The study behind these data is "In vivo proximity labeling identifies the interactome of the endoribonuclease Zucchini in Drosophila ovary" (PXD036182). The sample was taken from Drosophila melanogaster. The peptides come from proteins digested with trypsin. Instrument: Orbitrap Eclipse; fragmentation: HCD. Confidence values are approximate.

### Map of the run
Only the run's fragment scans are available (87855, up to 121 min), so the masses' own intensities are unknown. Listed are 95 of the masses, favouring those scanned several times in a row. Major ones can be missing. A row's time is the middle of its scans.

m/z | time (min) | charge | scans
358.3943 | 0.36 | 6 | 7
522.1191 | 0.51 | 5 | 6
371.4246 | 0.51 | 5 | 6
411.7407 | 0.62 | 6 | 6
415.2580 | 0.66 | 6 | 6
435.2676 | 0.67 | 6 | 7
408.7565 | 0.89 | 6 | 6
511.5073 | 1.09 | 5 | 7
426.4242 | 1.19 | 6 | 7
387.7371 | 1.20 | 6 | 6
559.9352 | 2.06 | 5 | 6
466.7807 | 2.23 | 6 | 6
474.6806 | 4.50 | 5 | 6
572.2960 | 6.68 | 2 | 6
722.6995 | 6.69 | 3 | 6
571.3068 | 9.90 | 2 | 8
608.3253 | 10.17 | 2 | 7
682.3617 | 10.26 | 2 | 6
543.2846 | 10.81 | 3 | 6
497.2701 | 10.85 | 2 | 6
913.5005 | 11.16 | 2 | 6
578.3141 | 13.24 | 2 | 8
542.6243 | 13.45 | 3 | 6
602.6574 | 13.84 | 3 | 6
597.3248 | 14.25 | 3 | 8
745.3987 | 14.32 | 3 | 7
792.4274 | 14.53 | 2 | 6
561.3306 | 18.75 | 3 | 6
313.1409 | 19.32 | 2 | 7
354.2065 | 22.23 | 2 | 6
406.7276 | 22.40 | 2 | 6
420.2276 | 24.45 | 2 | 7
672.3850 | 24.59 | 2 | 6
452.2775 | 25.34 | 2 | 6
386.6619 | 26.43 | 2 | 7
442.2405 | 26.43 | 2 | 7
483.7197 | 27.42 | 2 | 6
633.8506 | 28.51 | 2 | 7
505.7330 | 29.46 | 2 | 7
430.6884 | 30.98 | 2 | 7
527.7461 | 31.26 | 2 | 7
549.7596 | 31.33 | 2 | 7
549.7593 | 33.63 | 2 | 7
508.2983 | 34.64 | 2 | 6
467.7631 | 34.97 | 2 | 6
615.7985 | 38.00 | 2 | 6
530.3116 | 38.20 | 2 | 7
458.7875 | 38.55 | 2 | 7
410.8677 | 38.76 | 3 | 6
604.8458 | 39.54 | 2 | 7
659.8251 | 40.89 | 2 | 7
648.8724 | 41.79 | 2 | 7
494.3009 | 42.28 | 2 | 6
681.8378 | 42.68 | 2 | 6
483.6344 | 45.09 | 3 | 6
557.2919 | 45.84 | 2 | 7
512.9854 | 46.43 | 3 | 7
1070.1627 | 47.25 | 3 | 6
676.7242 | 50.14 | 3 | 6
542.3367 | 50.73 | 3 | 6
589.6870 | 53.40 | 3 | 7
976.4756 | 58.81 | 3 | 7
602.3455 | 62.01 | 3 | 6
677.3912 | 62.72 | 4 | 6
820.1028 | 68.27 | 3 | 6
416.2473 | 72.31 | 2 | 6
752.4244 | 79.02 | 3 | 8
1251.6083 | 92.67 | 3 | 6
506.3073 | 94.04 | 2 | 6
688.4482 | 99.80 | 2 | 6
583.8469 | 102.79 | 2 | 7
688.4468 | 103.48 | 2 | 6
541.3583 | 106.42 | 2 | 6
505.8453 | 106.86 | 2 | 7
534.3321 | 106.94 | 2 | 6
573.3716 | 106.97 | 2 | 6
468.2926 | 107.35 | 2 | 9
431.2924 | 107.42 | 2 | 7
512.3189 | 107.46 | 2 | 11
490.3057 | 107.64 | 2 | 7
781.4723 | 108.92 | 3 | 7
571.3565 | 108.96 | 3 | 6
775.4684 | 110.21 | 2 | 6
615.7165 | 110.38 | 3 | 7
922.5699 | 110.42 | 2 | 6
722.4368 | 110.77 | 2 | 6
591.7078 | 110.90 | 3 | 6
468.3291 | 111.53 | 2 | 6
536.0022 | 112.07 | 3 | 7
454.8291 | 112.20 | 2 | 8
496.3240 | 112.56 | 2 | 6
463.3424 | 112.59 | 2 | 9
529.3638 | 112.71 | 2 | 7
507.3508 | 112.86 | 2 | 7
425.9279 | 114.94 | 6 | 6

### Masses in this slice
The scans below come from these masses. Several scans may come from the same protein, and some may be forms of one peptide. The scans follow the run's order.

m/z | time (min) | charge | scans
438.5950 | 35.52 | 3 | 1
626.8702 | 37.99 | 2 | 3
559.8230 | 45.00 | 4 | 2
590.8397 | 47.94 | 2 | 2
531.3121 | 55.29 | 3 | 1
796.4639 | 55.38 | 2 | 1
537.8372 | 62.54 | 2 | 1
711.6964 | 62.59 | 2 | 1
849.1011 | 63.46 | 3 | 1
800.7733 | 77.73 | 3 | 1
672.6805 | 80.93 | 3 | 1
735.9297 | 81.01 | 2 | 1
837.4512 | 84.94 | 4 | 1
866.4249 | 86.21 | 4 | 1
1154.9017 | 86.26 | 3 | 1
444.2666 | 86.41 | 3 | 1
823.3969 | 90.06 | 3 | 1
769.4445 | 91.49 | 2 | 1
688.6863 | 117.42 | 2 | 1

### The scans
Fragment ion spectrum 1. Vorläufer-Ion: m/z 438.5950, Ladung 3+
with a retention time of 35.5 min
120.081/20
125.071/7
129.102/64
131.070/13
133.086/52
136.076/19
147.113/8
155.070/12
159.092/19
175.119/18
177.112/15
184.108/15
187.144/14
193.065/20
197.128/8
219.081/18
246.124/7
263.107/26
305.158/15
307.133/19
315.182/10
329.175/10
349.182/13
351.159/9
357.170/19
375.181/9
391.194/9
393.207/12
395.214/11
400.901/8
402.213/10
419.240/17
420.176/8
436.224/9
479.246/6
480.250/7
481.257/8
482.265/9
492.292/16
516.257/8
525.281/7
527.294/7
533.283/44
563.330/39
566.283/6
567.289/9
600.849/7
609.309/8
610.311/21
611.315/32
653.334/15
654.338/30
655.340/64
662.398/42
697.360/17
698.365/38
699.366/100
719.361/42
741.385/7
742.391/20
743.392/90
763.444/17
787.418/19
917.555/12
Possible sequences:
1) IPWYQRPLLK	high, 90%
Source protein: LD42595p (pasi2, Q9VHF5)
Explained peaks: 129.102 = y1-H2O | 159.092 = immonium W | 136.076 = immonium Y | 187.144 = y3++ | 917.555 = y7 | 400.901 = y9+++ | 147.113 = y1 | 600.849 = y9++

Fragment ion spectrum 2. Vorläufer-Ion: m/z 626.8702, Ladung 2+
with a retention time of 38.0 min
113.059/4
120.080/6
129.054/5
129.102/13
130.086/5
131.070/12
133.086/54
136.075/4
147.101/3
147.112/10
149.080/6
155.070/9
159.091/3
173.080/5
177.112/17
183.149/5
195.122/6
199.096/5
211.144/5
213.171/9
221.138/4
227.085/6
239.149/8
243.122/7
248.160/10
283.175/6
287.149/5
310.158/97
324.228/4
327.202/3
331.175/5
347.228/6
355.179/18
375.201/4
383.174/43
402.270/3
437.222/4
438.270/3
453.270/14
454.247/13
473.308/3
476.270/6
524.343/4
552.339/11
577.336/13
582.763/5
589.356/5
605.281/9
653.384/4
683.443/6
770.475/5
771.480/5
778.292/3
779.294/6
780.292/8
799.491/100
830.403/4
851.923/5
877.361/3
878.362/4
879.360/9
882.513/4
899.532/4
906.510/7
Possible sequences:
1) VK[Biotin]PLLEVTK	high, 90%
Source protein: Myosin heavy chain, non-muscle (zip, Q99323)
Explained peaks: 799.491 = y7 | 453.270 = int. PLLE | 454.247 = b2 | 129.102 = y1-H2O | 577.336 = y8++ | 552.339 = int. PLLEV | 147.112 = y1 | 248.160 = y2 | 906.510 = b6 | 347.228 = y3 | 476.270 = y4 | 130.086 = y1-NH3 | 589.356 = y5 | 437.222 = b2-NH3 | 653.384 = int. PLLEVT | 324.228 = int. PLL

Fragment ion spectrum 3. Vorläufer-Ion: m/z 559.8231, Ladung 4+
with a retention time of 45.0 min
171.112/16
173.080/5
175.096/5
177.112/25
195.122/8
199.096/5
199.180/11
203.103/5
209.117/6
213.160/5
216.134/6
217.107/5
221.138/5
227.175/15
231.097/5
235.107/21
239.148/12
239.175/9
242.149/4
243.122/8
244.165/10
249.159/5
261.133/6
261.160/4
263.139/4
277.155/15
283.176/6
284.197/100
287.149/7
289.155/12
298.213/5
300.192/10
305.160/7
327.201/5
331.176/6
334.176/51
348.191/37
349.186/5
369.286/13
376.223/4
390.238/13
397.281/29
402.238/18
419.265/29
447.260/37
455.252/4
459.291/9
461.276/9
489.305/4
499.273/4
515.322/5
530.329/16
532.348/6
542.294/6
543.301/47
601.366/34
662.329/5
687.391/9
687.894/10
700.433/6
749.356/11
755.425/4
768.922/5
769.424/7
Possible sequences:
1) TENTKKVIQFLAYVAASKPK	high, 90%
Source protein: Myosin heavy chain, non-muscle (zip, Q99323)
Explained peaks: 601.366 = y6 | 530.329 = y5 | 687.894 = b12++ M+1 | 244.165 = y2 | 687.391 = b12++ | 459.291 = y4 | 769.424 = b13++ M+1 | 700.433 = y7 | 203.103 = a2 | 231.097 = b2 | 768.922 = b13++

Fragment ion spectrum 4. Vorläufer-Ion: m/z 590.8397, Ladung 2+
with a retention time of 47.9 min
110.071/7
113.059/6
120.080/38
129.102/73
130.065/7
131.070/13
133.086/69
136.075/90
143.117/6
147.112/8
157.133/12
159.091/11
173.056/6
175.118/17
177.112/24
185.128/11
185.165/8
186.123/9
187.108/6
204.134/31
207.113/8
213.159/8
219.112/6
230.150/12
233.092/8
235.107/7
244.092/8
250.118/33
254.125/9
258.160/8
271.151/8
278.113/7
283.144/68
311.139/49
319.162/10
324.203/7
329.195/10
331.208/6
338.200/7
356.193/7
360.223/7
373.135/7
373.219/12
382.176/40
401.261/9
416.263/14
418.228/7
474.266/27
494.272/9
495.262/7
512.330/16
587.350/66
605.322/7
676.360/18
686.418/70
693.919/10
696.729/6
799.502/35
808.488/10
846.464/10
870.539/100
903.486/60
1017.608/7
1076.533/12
Possible sequences:
1) YFALVLTPTR	very high, 99%
Source protein: ATP-dependent RNA helicase DDX47 (pths, Q9VIF6)
Explained peaks: 870.539 = y8 | 136.075 = immonium Y | 686.418 = y6 | 283.144 = a2 | 587.350 = y5 | 311.139 = b2 | 382.176 = b3 | 120.080 = immonium F | 799.502 = y7 | 474.266 = y4 | 175.118 = y1 | 157.133 = int. AL-CO | 373.219 = y3 | 185.128 = int. AL | 185.165 = int. LV-CO | 213.159 = int. LV | 356.193 = y3-NH3 | 1017.608 = y9 | 495.262 = b4 | 219.112 = int. FA

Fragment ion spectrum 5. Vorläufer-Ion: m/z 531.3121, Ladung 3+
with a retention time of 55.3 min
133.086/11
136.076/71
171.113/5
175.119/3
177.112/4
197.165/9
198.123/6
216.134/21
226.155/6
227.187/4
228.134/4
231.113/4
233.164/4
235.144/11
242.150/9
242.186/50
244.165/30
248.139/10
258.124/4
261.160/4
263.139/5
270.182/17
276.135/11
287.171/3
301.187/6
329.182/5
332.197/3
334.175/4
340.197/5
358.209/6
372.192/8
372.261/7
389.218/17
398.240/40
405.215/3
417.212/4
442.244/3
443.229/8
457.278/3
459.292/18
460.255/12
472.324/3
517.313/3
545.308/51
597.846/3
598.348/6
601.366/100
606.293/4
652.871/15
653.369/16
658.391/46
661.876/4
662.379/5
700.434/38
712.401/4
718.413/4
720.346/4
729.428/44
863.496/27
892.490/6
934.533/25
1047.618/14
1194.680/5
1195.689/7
Compared with scan 3, this peptide measures about 644.35 Da lighter. Recurring here: that scan's y2, y4, y6 and y7.
Possible sequences:
1) [Carbamidomethyl]-VIQFLAYVAASKPK	high, 90%
Source protein: Myosin heavy chain, non-muscle (zip, Q99323)
Explained peaks: 601.366 = y6 | 136.076 = immonium Y | 545.308 = b4 | 242.186 = a2 | 658.391 = b5 | 729.428 = b6 | 398.240 = b3 | 700.434 = y7 | 244.165 = y2 | 863.496 = y8 | 934.533 = y9 | 216.134 = int. SK | 459.292 = y4 | 270.182 = b2 | 389.218 = int. IQF | 653.369 = y12-NH3++ | 652.871 = y12-H2O++ | 1047.618 = y10 | 460.255 = int. QFLA | 235.144 = int. YV-CO | 276.135 = int. QF | 248.139 = int. QF-CO | 242.150 = int. IQ | 1195.689 = y11 M+1 | 372.261 = y3 | 358.209 = int. AASK | 892.490 = b7 | 198.123 = int. SK-H2O | 301.187 = y6++ | 226.155 = y2-H2O | 1194.680 = y11 | 662.379 = y12++ M+1 | 329.182 = int. VAAS | 263.139 = int. YV | 171.113 = int. VA | 661.876 = y12++ | 233.164 = int. FL-CO | 261.160 = int. FL | 712.401 = b6-NH3 | 718.413 = y13++ | 334.175 = int. AYV | 287.171 = int. ASK | 517.313 = a4 | 405.215 = int. AYVA | 332.197 = int. FLA | 597.846 = y11++

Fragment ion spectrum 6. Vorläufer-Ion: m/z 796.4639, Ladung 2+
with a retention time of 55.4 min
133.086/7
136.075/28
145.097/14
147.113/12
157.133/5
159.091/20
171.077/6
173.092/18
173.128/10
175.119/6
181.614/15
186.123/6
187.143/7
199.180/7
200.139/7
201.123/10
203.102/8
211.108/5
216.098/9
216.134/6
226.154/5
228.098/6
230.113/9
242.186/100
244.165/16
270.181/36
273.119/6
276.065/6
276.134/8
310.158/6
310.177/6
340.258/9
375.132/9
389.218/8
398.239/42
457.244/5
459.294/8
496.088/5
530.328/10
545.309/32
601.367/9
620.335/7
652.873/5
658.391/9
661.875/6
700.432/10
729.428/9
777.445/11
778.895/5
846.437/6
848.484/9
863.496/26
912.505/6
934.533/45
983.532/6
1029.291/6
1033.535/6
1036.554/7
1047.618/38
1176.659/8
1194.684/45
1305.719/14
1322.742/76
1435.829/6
The same neutral mass as scan 5, at another charge and at about the same time. Recurring here: that scan's y4, y6, y7, y8, y9, y10, y11 and y12++.
Possible sequences:
1) [Carbamidomethyl]-VIQFLAYVAASKPK	moderate, 80%
Source protein: Myosin heavy chain, non-muscle (zip, Q99323), if the peptide is right
Explained peaks: 242.186 = a2 | 1322.742 = y12 | 1194.684 = y11 | 934.533 = y9 | 398.239 = b3 | 1047.618 = y10 | 270.181 = b2 | 545.309 = b4 | 136.075 = immonium Y | 863.496 = y8 | 244.165 = y2 | 1305.719 = y12-NH3 | 147.113 = y1 | 700.432 = y7 | 530.328 = y5 | 658.391 = b5 | 601.367 = y6 | 230.113 = int. AAS | 729.428 = b6 | 276.134 = int. QF | 389.218 = int. IQF | 459.294 = y4 | 216.134 = int. SK | 1435.829 = y13 | 661.875 = y12++ | 226.154 = y2-H2O | 652.873 = y12-H2O++

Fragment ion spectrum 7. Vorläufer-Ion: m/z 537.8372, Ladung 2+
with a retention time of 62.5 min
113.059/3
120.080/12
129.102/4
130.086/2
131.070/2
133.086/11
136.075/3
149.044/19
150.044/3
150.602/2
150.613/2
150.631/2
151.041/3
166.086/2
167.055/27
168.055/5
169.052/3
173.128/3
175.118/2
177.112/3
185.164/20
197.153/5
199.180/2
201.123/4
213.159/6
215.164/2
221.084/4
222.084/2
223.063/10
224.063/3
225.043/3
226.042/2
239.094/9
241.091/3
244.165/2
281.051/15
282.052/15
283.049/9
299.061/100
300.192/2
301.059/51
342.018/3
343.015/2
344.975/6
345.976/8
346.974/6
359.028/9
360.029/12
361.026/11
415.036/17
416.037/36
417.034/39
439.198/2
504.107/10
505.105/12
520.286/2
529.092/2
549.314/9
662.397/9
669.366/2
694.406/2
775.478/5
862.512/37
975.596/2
Possible sequences:
1) VISLLLNFR	high, 85%
Source protein: carnitine O-palmitoyltransferase (whd, Q9V3K9)
Explained peaks: 862.512 = y7 | 185.164 = a2 | 120.080 = immonium F | 662.397 = y5 | 549.314 = y4 | 213.159 = b2 | 775.478 = y6 | 175.118 = y1 | 300.192 = b3 | 975.596 = y8

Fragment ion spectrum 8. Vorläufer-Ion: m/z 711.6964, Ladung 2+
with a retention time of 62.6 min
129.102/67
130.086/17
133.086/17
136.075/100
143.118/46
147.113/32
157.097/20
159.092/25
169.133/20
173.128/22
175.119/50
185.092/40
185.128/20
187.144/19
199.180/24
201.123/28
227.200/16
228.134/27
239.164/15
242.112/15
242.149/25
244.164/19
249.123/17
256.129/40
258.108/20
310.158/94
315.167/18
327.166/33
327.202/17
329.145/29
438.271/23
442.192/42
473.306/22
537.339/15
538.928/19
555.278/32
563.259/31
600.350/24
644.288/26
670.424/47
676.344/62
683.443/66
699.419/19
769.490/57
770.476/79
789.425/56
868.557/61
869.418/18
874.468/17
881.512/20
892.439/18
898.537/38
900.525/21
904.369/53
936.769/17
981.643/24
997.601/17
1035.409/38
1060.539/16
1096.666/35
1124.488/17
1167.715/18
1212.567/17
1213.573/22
Possible sequences: unknown

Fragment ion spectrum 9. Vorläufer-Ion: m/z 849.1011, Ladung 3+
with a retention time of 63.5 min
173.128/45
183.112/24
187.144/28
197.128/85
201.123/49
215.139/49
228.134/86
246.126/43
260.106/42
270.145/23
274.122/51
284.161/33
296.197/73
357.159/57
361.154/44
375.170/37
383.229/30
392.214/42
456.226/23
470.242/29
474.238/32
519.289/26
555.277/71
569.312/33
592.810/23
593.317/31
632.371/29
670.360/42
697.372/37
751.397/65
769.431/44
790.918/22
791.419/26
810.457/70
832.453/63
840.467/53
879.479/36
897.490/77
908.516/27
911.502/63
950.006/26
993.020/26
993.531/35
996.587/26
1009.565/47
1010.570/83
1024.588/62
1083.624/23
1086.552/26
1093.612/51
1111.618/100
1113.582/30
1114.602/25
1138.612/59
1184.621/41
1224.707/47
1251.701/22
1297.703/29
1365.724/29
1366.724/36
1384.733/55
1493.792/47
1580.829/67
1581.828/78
Possible sequences:
1) INFDASGFISGANIETYLLEKSR	very high, 99%
Source protein: Myosin heavy chain, non-muscle (zip, Q99323)
Explained peaks: 228.134 = b2 | 1581.828 = y14 M+1 | 1580.829 = y14 | 1138.612 = y9 | 1493.792 = y13 | 1009.565 = y8 | 1366.724 = y11 M+1 | 1365.724 = y11 | 632.371 = y5 | 908.516 = y7 | 791.419 = y14++ M+1 | 519.289 = y4 | 993.020 = y18++ | 1251.701 = y10 | 790.918 = y14++

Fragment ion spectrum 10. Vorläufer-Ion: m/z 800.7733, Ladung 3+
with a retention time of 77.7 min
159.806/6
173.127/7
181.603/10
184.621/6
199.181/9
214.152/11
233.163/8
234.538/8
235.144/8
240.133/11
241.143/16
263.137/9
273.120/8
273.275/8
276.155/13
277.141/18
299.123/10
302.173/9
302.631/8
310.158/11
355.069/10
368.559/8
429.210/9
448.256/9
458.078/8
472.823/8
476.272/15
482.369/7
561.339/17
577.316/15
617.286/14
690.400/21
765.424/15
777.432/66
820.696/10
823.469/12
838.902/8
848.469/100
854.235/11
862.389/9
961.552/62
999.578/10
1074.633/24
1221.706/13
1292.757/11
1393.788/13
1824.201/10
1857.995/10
Possible sequences:
1) STNTNVYVKTAFLIASLTSIEK	very high, 99%
Source protein: LD28549p (Dmel\CG10973, Q95RI2)
Explained peaks: 848.469 = y8 | 777.432 = y7 | 961.552 = y9 | 1074.633 = y10 | 690.400 = y6 | 577.316 = y5 | 476.272 = y4 | 617.286 = b6 | 276.155 = y2 | 1221.706 = y11 | 1393.788 = y13 | 429.210 = int. NTNV | 263.137 = int. VY | 302.173 = int. SLT | 862.389 = b8-NH3 | 448.256 = int. KTAF | 235.144 = int. VY-CO

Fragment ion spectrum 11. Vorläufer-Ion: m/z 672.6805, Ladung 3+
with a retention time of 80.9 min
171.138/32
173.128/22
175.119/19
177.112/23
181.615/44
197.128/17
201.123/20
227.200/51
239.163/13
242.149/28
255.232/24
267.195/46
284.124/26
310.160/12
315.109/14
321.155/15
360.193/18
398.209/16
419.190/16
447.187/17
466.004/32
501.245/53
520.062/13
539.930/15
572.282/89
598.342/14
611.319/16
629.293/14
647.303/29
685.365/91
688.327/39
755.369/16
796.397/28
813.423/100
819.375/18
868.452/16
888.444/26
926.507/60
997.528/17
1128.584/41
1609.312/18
Possible sequences:
1) ISPDAYIQMALQLAYYR	very high, 99%
Source protein: carnitine O-palmitoyltransferase (whd, Q9V3K9)
Explained peaks: 813.423 = y6 | 685.365 = y5 | 572.282 = y4 | 926.507 = y7 | 501.245 = y3 | 1128.584 = y9 | 688.327 = int. PDAYIQ | 647.303 = b6 | 242.149 = int. IQ | 796.397 = y6-NH3 | 284.124 = int. PDA | 888.444 = b8 | 173.128 = a2 | 201.123 = b2 | 175.119 = y1 | 447.187 = int. PDAY | 321.155 = y2-NH3 | 629.293 = b6-H2O

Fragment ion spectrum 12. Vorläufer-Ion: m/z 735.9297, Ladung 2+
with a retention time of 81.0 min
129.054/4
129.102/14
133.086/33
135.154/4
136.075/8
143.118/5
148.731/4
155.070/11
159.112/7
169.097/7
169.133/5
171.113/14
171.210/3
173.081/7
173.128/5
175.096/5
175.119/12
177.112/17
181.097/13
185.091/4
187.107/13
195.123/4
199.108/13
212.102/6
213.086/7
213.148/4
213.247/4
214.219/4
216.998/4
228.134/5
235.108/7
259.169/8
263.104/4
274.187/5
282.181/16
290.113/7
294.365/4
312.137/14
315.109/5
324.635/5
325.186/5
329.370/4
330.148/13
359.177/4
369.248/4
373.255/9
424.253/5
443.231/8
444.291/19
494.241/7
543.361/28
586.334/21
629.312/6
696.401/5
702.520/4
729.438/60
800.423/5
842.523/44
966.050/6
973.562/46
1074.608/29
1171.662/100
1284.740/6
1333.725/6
Possible sequences:
1) VSLPTMLWVAVVR	very high, 99%
Source protein: carnitine O-palmitoyltransferase (whd, Q9V3K9)
Explained peaks: 1171.662 = y10 | 729.438 = y6 | 973.562 = y8 | 842.523 = y7 | 1074.608 = y9 | 543.361 = y5 | 586.334 = y10++ | 444.291 = y4 | 282.181 = b3-H2O | 171.113 = int. VA | 312.137 = int. PTM-H2O | 181.097 = int. PT-H2O | 330.148 = int. PTM | 187.107 = b2 | 199.108 = int. PT | 175.119 = y1 | 373.255 = y3 | 443.231 = int. LPTM | 159.112 = a2 | 169.097 = b2-H2O | 1284.740 = y11 | 629.312 = int. PTMLW | 143.118 = int. VA-CO | 274.187 = y2 | 369.248 = int. VAVV

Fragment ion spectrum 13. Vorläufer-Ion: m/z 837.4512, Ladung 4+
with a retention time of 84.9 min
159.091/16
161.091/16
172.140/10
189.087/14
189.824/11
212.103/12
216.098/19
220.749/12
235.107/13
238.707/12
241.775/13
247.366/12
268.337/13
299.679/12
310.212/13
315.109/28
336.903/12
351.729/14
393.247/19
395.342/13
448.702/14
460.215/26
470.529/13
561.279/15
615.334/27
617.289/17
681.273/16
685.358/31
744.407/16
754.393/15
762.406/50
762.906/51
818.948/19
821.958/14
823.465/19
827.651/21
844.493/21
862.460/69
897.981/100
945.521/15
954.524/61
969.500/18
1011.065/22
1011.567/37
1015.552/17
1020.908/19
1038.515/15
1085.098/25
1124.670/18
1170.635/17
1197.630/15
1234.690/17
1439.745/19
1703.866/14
Possible sequences:
1) STNTNVYVKTAFLIASLTSIEKSVRDDFVK	high, 90%
Source protein: LD28549p (Dmel\CG10973, Q95RI2)
Explained peaks: 897.981 = y16++ | 862.460 = y15++ | 954.524 = y17++ | 762.906 = y13++ M+1 | 762.406 = y13++ | 1011.567 = y18++ M+1 | 1011.065 = y18++ | 823.465 = y22+++ | 818.948 = y14++ | 1439.745 = b13 | 393.247 = y3 | 216.098 = int. TN | 617.289 = b6 | 1170.635 = y21++ | 1234.690 = y22++ | 1015.552 = y27+++ | 161.091 = a2 | 945.521 = y17-H2O++ | 189.087 = b2

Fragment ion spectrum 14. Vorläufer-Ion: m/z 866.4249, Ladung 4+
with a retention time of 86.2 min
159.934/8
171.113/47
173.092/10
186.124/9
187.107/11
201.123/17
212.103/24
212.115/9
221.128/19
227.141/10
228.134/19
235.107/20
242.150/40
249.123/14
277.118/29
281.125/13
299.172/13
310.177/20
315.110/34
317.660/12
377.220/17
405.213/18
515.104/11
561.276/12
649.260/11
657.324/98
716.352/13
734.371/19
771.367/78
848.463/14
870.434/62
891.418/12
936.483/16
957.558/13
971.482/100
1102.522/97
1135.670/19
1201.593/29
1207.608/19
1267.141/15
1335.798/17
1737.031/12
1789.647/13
Possible sequences:
1) AVAYLSEIIKNYEENFTFEVMTVNPSYYK	high, 90%
Source protein: Drosophila dodeca-satellite protein 1 (Dp1, Q9U982)
Explained peaks: 971.482 = y8 | 657.324 = y5 | 1102.522 = y9 | 771.367 = y6 | 870.434 = y7 | 171.113 = b2 | 242.150 = b3 | 1201.593 = y10 | 277.118 = int. FE | 212.103 = int. NP | 235.107 = int. AY | 310.177 = y2 | 221.128 = int. FT-CO | 734.371 = b7 | 405.213 = b4 | 377.220 = a4 | 201.123 = int. LS | 249.123 = int. FT

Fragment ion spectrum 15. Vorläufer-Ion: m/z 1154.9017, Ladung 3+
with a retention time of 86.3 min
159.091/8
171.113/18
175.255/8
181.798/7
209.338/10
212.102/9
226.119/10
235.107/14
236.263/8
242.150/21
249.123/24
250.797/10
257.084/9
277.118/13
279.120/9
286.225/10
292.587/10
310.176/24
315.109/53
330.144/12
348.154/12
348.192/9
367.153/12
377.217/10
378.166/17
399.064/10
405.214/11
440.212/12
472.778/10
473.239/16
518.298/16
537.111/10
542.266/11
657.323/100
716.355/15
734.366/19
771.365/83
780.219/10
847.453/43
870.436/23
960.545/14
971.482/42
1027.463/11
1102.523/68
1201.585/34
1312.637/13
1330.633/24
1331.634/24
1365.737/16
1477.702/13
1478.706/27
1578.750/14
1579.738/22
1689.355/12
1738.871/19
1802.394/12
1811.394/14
The same neutral mass as scan 14, in a different charge state and at about the same time. Shared peaks include scan 14's b7, y2, y5, y6, y7, y8, y9 and y10.
Possible sequences:
1) AVAYLSEIIKNYEENFTFEVMTVNPSYYK	very high, 99%
Source protein: Drosophila dodeca-satellite protein 1 (Dp1, Q9U982)
Explained peaks: 657.323 = y5 | 771.365 = y6 | 1102.523 = y9 | 847.453 = b8 | 971.482 = y8 | 1201.585 = y10 | 1331.634 = y11 M+1 | 310.176 = y2 | 249.123 = int. FT | 1330.633 = y11 | 870.436 = y7 | 242.150 = b3 | 734.366 = b7 | 171.113 = b2 | 378.166 = int. TFE | 518.298 = b5 | 1365.737 = b12 | 473.239 = y3 | 716.355 = b7-H2O | 960.545 = b9 | 235.107 = int. AY | 1578.750 = y13 | 1477.702 = y12 | 277.118 = int. FE | 348.154 = int. PSY | 330.144 = int. PSY-H2O | 542.266 = y4-H2O | 405.214 = b4 | 377.217 = a4 | 212.102 = int. NP | 348.192 = int. AYL

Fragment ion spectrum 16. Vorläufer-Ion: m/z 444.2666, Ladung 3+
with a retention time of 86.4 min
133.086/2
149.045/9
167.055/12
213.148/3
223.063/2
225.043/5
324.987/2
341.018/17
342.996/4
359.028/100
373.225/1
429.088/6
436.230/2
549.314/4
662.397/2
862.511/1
Against scan 7, this peptide measures about 256.12 Da heavier. Shared peaks include that scan's y4, y5 and y7.
Possible sequences:
1) AANVISLLLNFR	high, 90%
Source protein: carnitine O-palmitoyltransferase (whd, Q9V3K9)
Explained peaks: 549.314 = y4 | 436.230 = y3 | 662.397 = y5 | 862.511 = y7

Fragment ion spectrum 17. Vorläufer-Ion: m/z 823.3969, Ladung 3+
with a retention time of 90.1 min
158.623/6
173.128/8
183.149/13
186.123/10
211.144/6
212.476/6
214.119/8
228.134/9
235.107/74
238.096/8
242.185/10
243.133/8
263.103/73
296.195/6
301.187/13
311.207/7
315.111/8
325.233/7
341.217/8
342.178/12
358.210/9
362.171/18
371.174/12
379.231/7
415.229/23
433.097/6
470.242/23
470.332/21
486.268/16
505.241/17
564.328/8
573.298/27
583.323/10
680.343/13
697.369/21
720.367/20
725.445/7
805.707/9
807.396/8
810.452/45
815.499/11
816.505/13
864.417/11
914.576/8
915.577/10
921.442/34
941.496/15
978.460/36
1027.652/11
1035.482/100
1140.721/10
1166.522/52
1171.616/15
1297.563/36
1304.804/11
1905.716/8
Possible sequences:
1) DFVPLC[Carbamidomethyl]VLNIMMGGGGSFSAGGPGK	very high, 99%
Source protein: Mitochondrial-processing peptidase subunit alpha (Mppa, Q7K3W2)
Explained peaks: 1035.482 = y13 | 235.107 = a2 | 263.103 = b2 | 1166.522 = y14 | 1297.563 = y15 | 978.460 = y12 | 921.442 = y11 | 573.298 = y7 | 415.229 = y5 | 470.242 = int. VPLC[Carbamidomethyl] | 697.369 = int. PLC[Carbamidomethyl]VLN | 720.367 = y8 | 362.171 = b3 | 486.268 = y6 | 1171.616 = b10 | 183.149 = int. PL-CO | 301.187 = y3 | 371.174 = int. PLC[Carbamidomethyl] | 864.417 = y10 | 583.323 = int. PLC[Carbamidomethyl]VL | 186.123 = y2-H2O | 358.210 = y4 | 228.134 = int. LN | 807.396 = y9 | 341.217 = int. LNI | 211.144 = int. PL
Likely co-fragmented peptide: NVQYILVTLMPILK, charge 2, m/z 822.99; its peaks: 214.119 = b2 | 342.178 = b3 | 470.332 = y4 | 505.241 = b4 | 815.499 = y7 | 914.576 = y8 | 1027.652 = y9

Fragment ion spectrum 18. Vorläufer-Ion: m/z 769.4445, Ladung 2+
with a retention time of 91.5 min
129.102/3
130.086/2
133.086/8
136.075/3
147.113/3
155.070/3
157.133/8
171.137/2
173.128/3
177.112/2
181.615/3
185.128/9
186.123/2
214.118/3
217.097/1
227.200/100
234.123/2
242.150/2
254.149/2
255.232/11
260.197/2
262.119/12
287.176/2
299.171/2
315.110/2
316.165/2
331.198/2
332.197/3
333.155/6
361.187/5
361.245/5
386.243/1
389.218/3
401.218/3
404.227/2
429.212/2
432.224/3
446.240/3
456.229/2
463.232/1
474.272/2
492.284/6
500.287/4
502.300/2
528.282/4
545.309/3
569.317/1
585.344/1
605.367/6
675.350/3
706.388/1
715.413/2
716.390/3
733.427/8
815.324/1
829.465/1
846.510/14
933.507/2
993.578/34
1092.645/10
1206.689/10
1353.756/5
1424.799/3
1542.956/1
Possible sequences:
1) IAFNVFLQLMTIK	very high, 99%
Source protein: RE19335p (CG17493, Q8SXJ8)
Explained peaks: 993.578 = y8 | 846.510 = y7 | 262.119 = int. FN | 1092.645 = y9 | 1206.689 = y10 | 185.128 = b2 | 733.427 = y6 | 157.133 = a2 | 605.367 = y5 | 492.284 = y4 | 333.155 = int. AFN | 361.245 = y3 | 1353.756 = y11 | 361.187 = int. FNV | 528.282 = b5-NH3 | 446.240 = b4 | 332.197 = b3 | 432.224 = int. AFNV | 147.113 = y1 | 389.218 = int. FLQ | 1424.799 = y12 | 545.309 = b5 | 675.350 = b6-NH3 | 129.102 = y1-H2O | 214.118 = int. NV | 186.123 = int. NV-CO | 130.086 = y1-NH3 | 715.413 = y6-H2O | 474.272 = y4-H2O | 234.123 = int. FN-CO | 260.197 = y2 | 502.300 = int. FLQL | 242.150 = int. LQ | 429.212 = b4-NH3

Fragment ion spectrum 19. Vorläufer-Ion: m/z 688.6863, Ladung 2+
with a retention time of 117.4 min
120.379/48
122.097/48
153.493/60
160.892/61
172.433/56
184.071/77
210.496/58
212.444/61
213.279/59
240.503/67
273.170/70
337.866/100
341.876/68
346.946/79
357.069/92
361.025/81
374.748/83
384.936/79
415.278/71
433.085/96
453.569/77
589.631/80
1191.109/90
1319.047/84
Possible sequences: none found

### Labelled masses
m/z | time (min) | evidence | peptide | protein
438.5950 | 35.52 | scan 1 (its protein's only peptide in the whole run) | IPWYQRPLLK | pasi2 (rests on one peptide)
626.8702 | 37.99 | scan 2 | VK[Biotin]PLLEVTK | zip
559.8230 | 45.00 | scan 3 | TENTKKVIQFLAYVAASKPK | zip
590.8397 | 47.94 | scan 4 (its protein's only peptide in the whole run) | YFALVLTPTR | pths (rests on one peptide)
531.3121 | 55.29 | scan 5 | [Carbamidomethyl]-VIQFLAYVAASKPK | zip
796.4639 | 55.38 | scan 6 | [Carbamidomethyl]-VIQFLAYVAASKPK (uncertain) | zip, if the peptide is right
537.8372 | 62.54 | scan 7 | VISLLLNFR | whd
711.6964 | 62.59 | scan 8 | not assigned | -
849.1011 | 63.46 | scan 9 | INFDASGFISGANIETYLLEKSR | zip
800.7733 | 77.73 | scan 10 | STNTNVYVKTAFLIASLTSIEK | LD28549p (Q95RI2)
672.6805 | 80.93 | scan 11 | ISPDAYIQMALQLAYYR | whd
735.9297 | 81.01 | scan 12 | VSLPTMLWVAVVR | whd
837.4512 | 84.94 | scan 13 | STNTNVYVKTAFLIASLTSIEKSVRDDFVK | LD28549p (Q95RI2)
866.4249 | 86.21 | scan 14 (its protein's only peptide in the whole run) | AVAYLSEIIKNYEENFTFEVMTVNPSYYK | Dp1 (rests on one peptide)
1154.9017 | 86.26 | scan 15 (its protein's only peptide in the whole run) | AVAYLSEIIKNYEENFTFEVMTVNPSYYK | Dp1 (rests on one peptide)
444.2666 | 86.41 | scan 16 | AANVISLLLNFR | whd
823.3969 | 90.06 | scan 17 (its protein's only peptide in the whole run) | DFVPLC[Carbamidomethyl]VLNIMMGGGGSFSAGGPGK | Mppa (rests on one peptide)
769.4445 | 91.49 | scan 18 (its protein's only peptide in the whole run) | IAFNVFLQLMTIK | RE19335p (Q8SXJ8) (rests on one peptide)
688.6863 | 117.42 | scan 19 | not assigned | -

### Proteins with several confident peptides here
- Scans 2, 3, 5 and 9: 4 peptides of Myosin heavy chain, non-muscle (zip, Q99323). These scans cover residues 232-251, 340-362 and 925-933 of its 2057 residues. Scan 6 may belong here too.
- Scans 7, 11, 12 and 16: 4 peptides of carnitine O-palmitoyltransferase (whd, Q9V3K9). These scans cover residues 142-154, 272-283 and 561-577 of its 782 residues.
- Scans 10 and 13: 2 peptides of LD28549p (Dmel\CG10973, Q95RI2). These scans cover residues 196-225 of its 306 residues.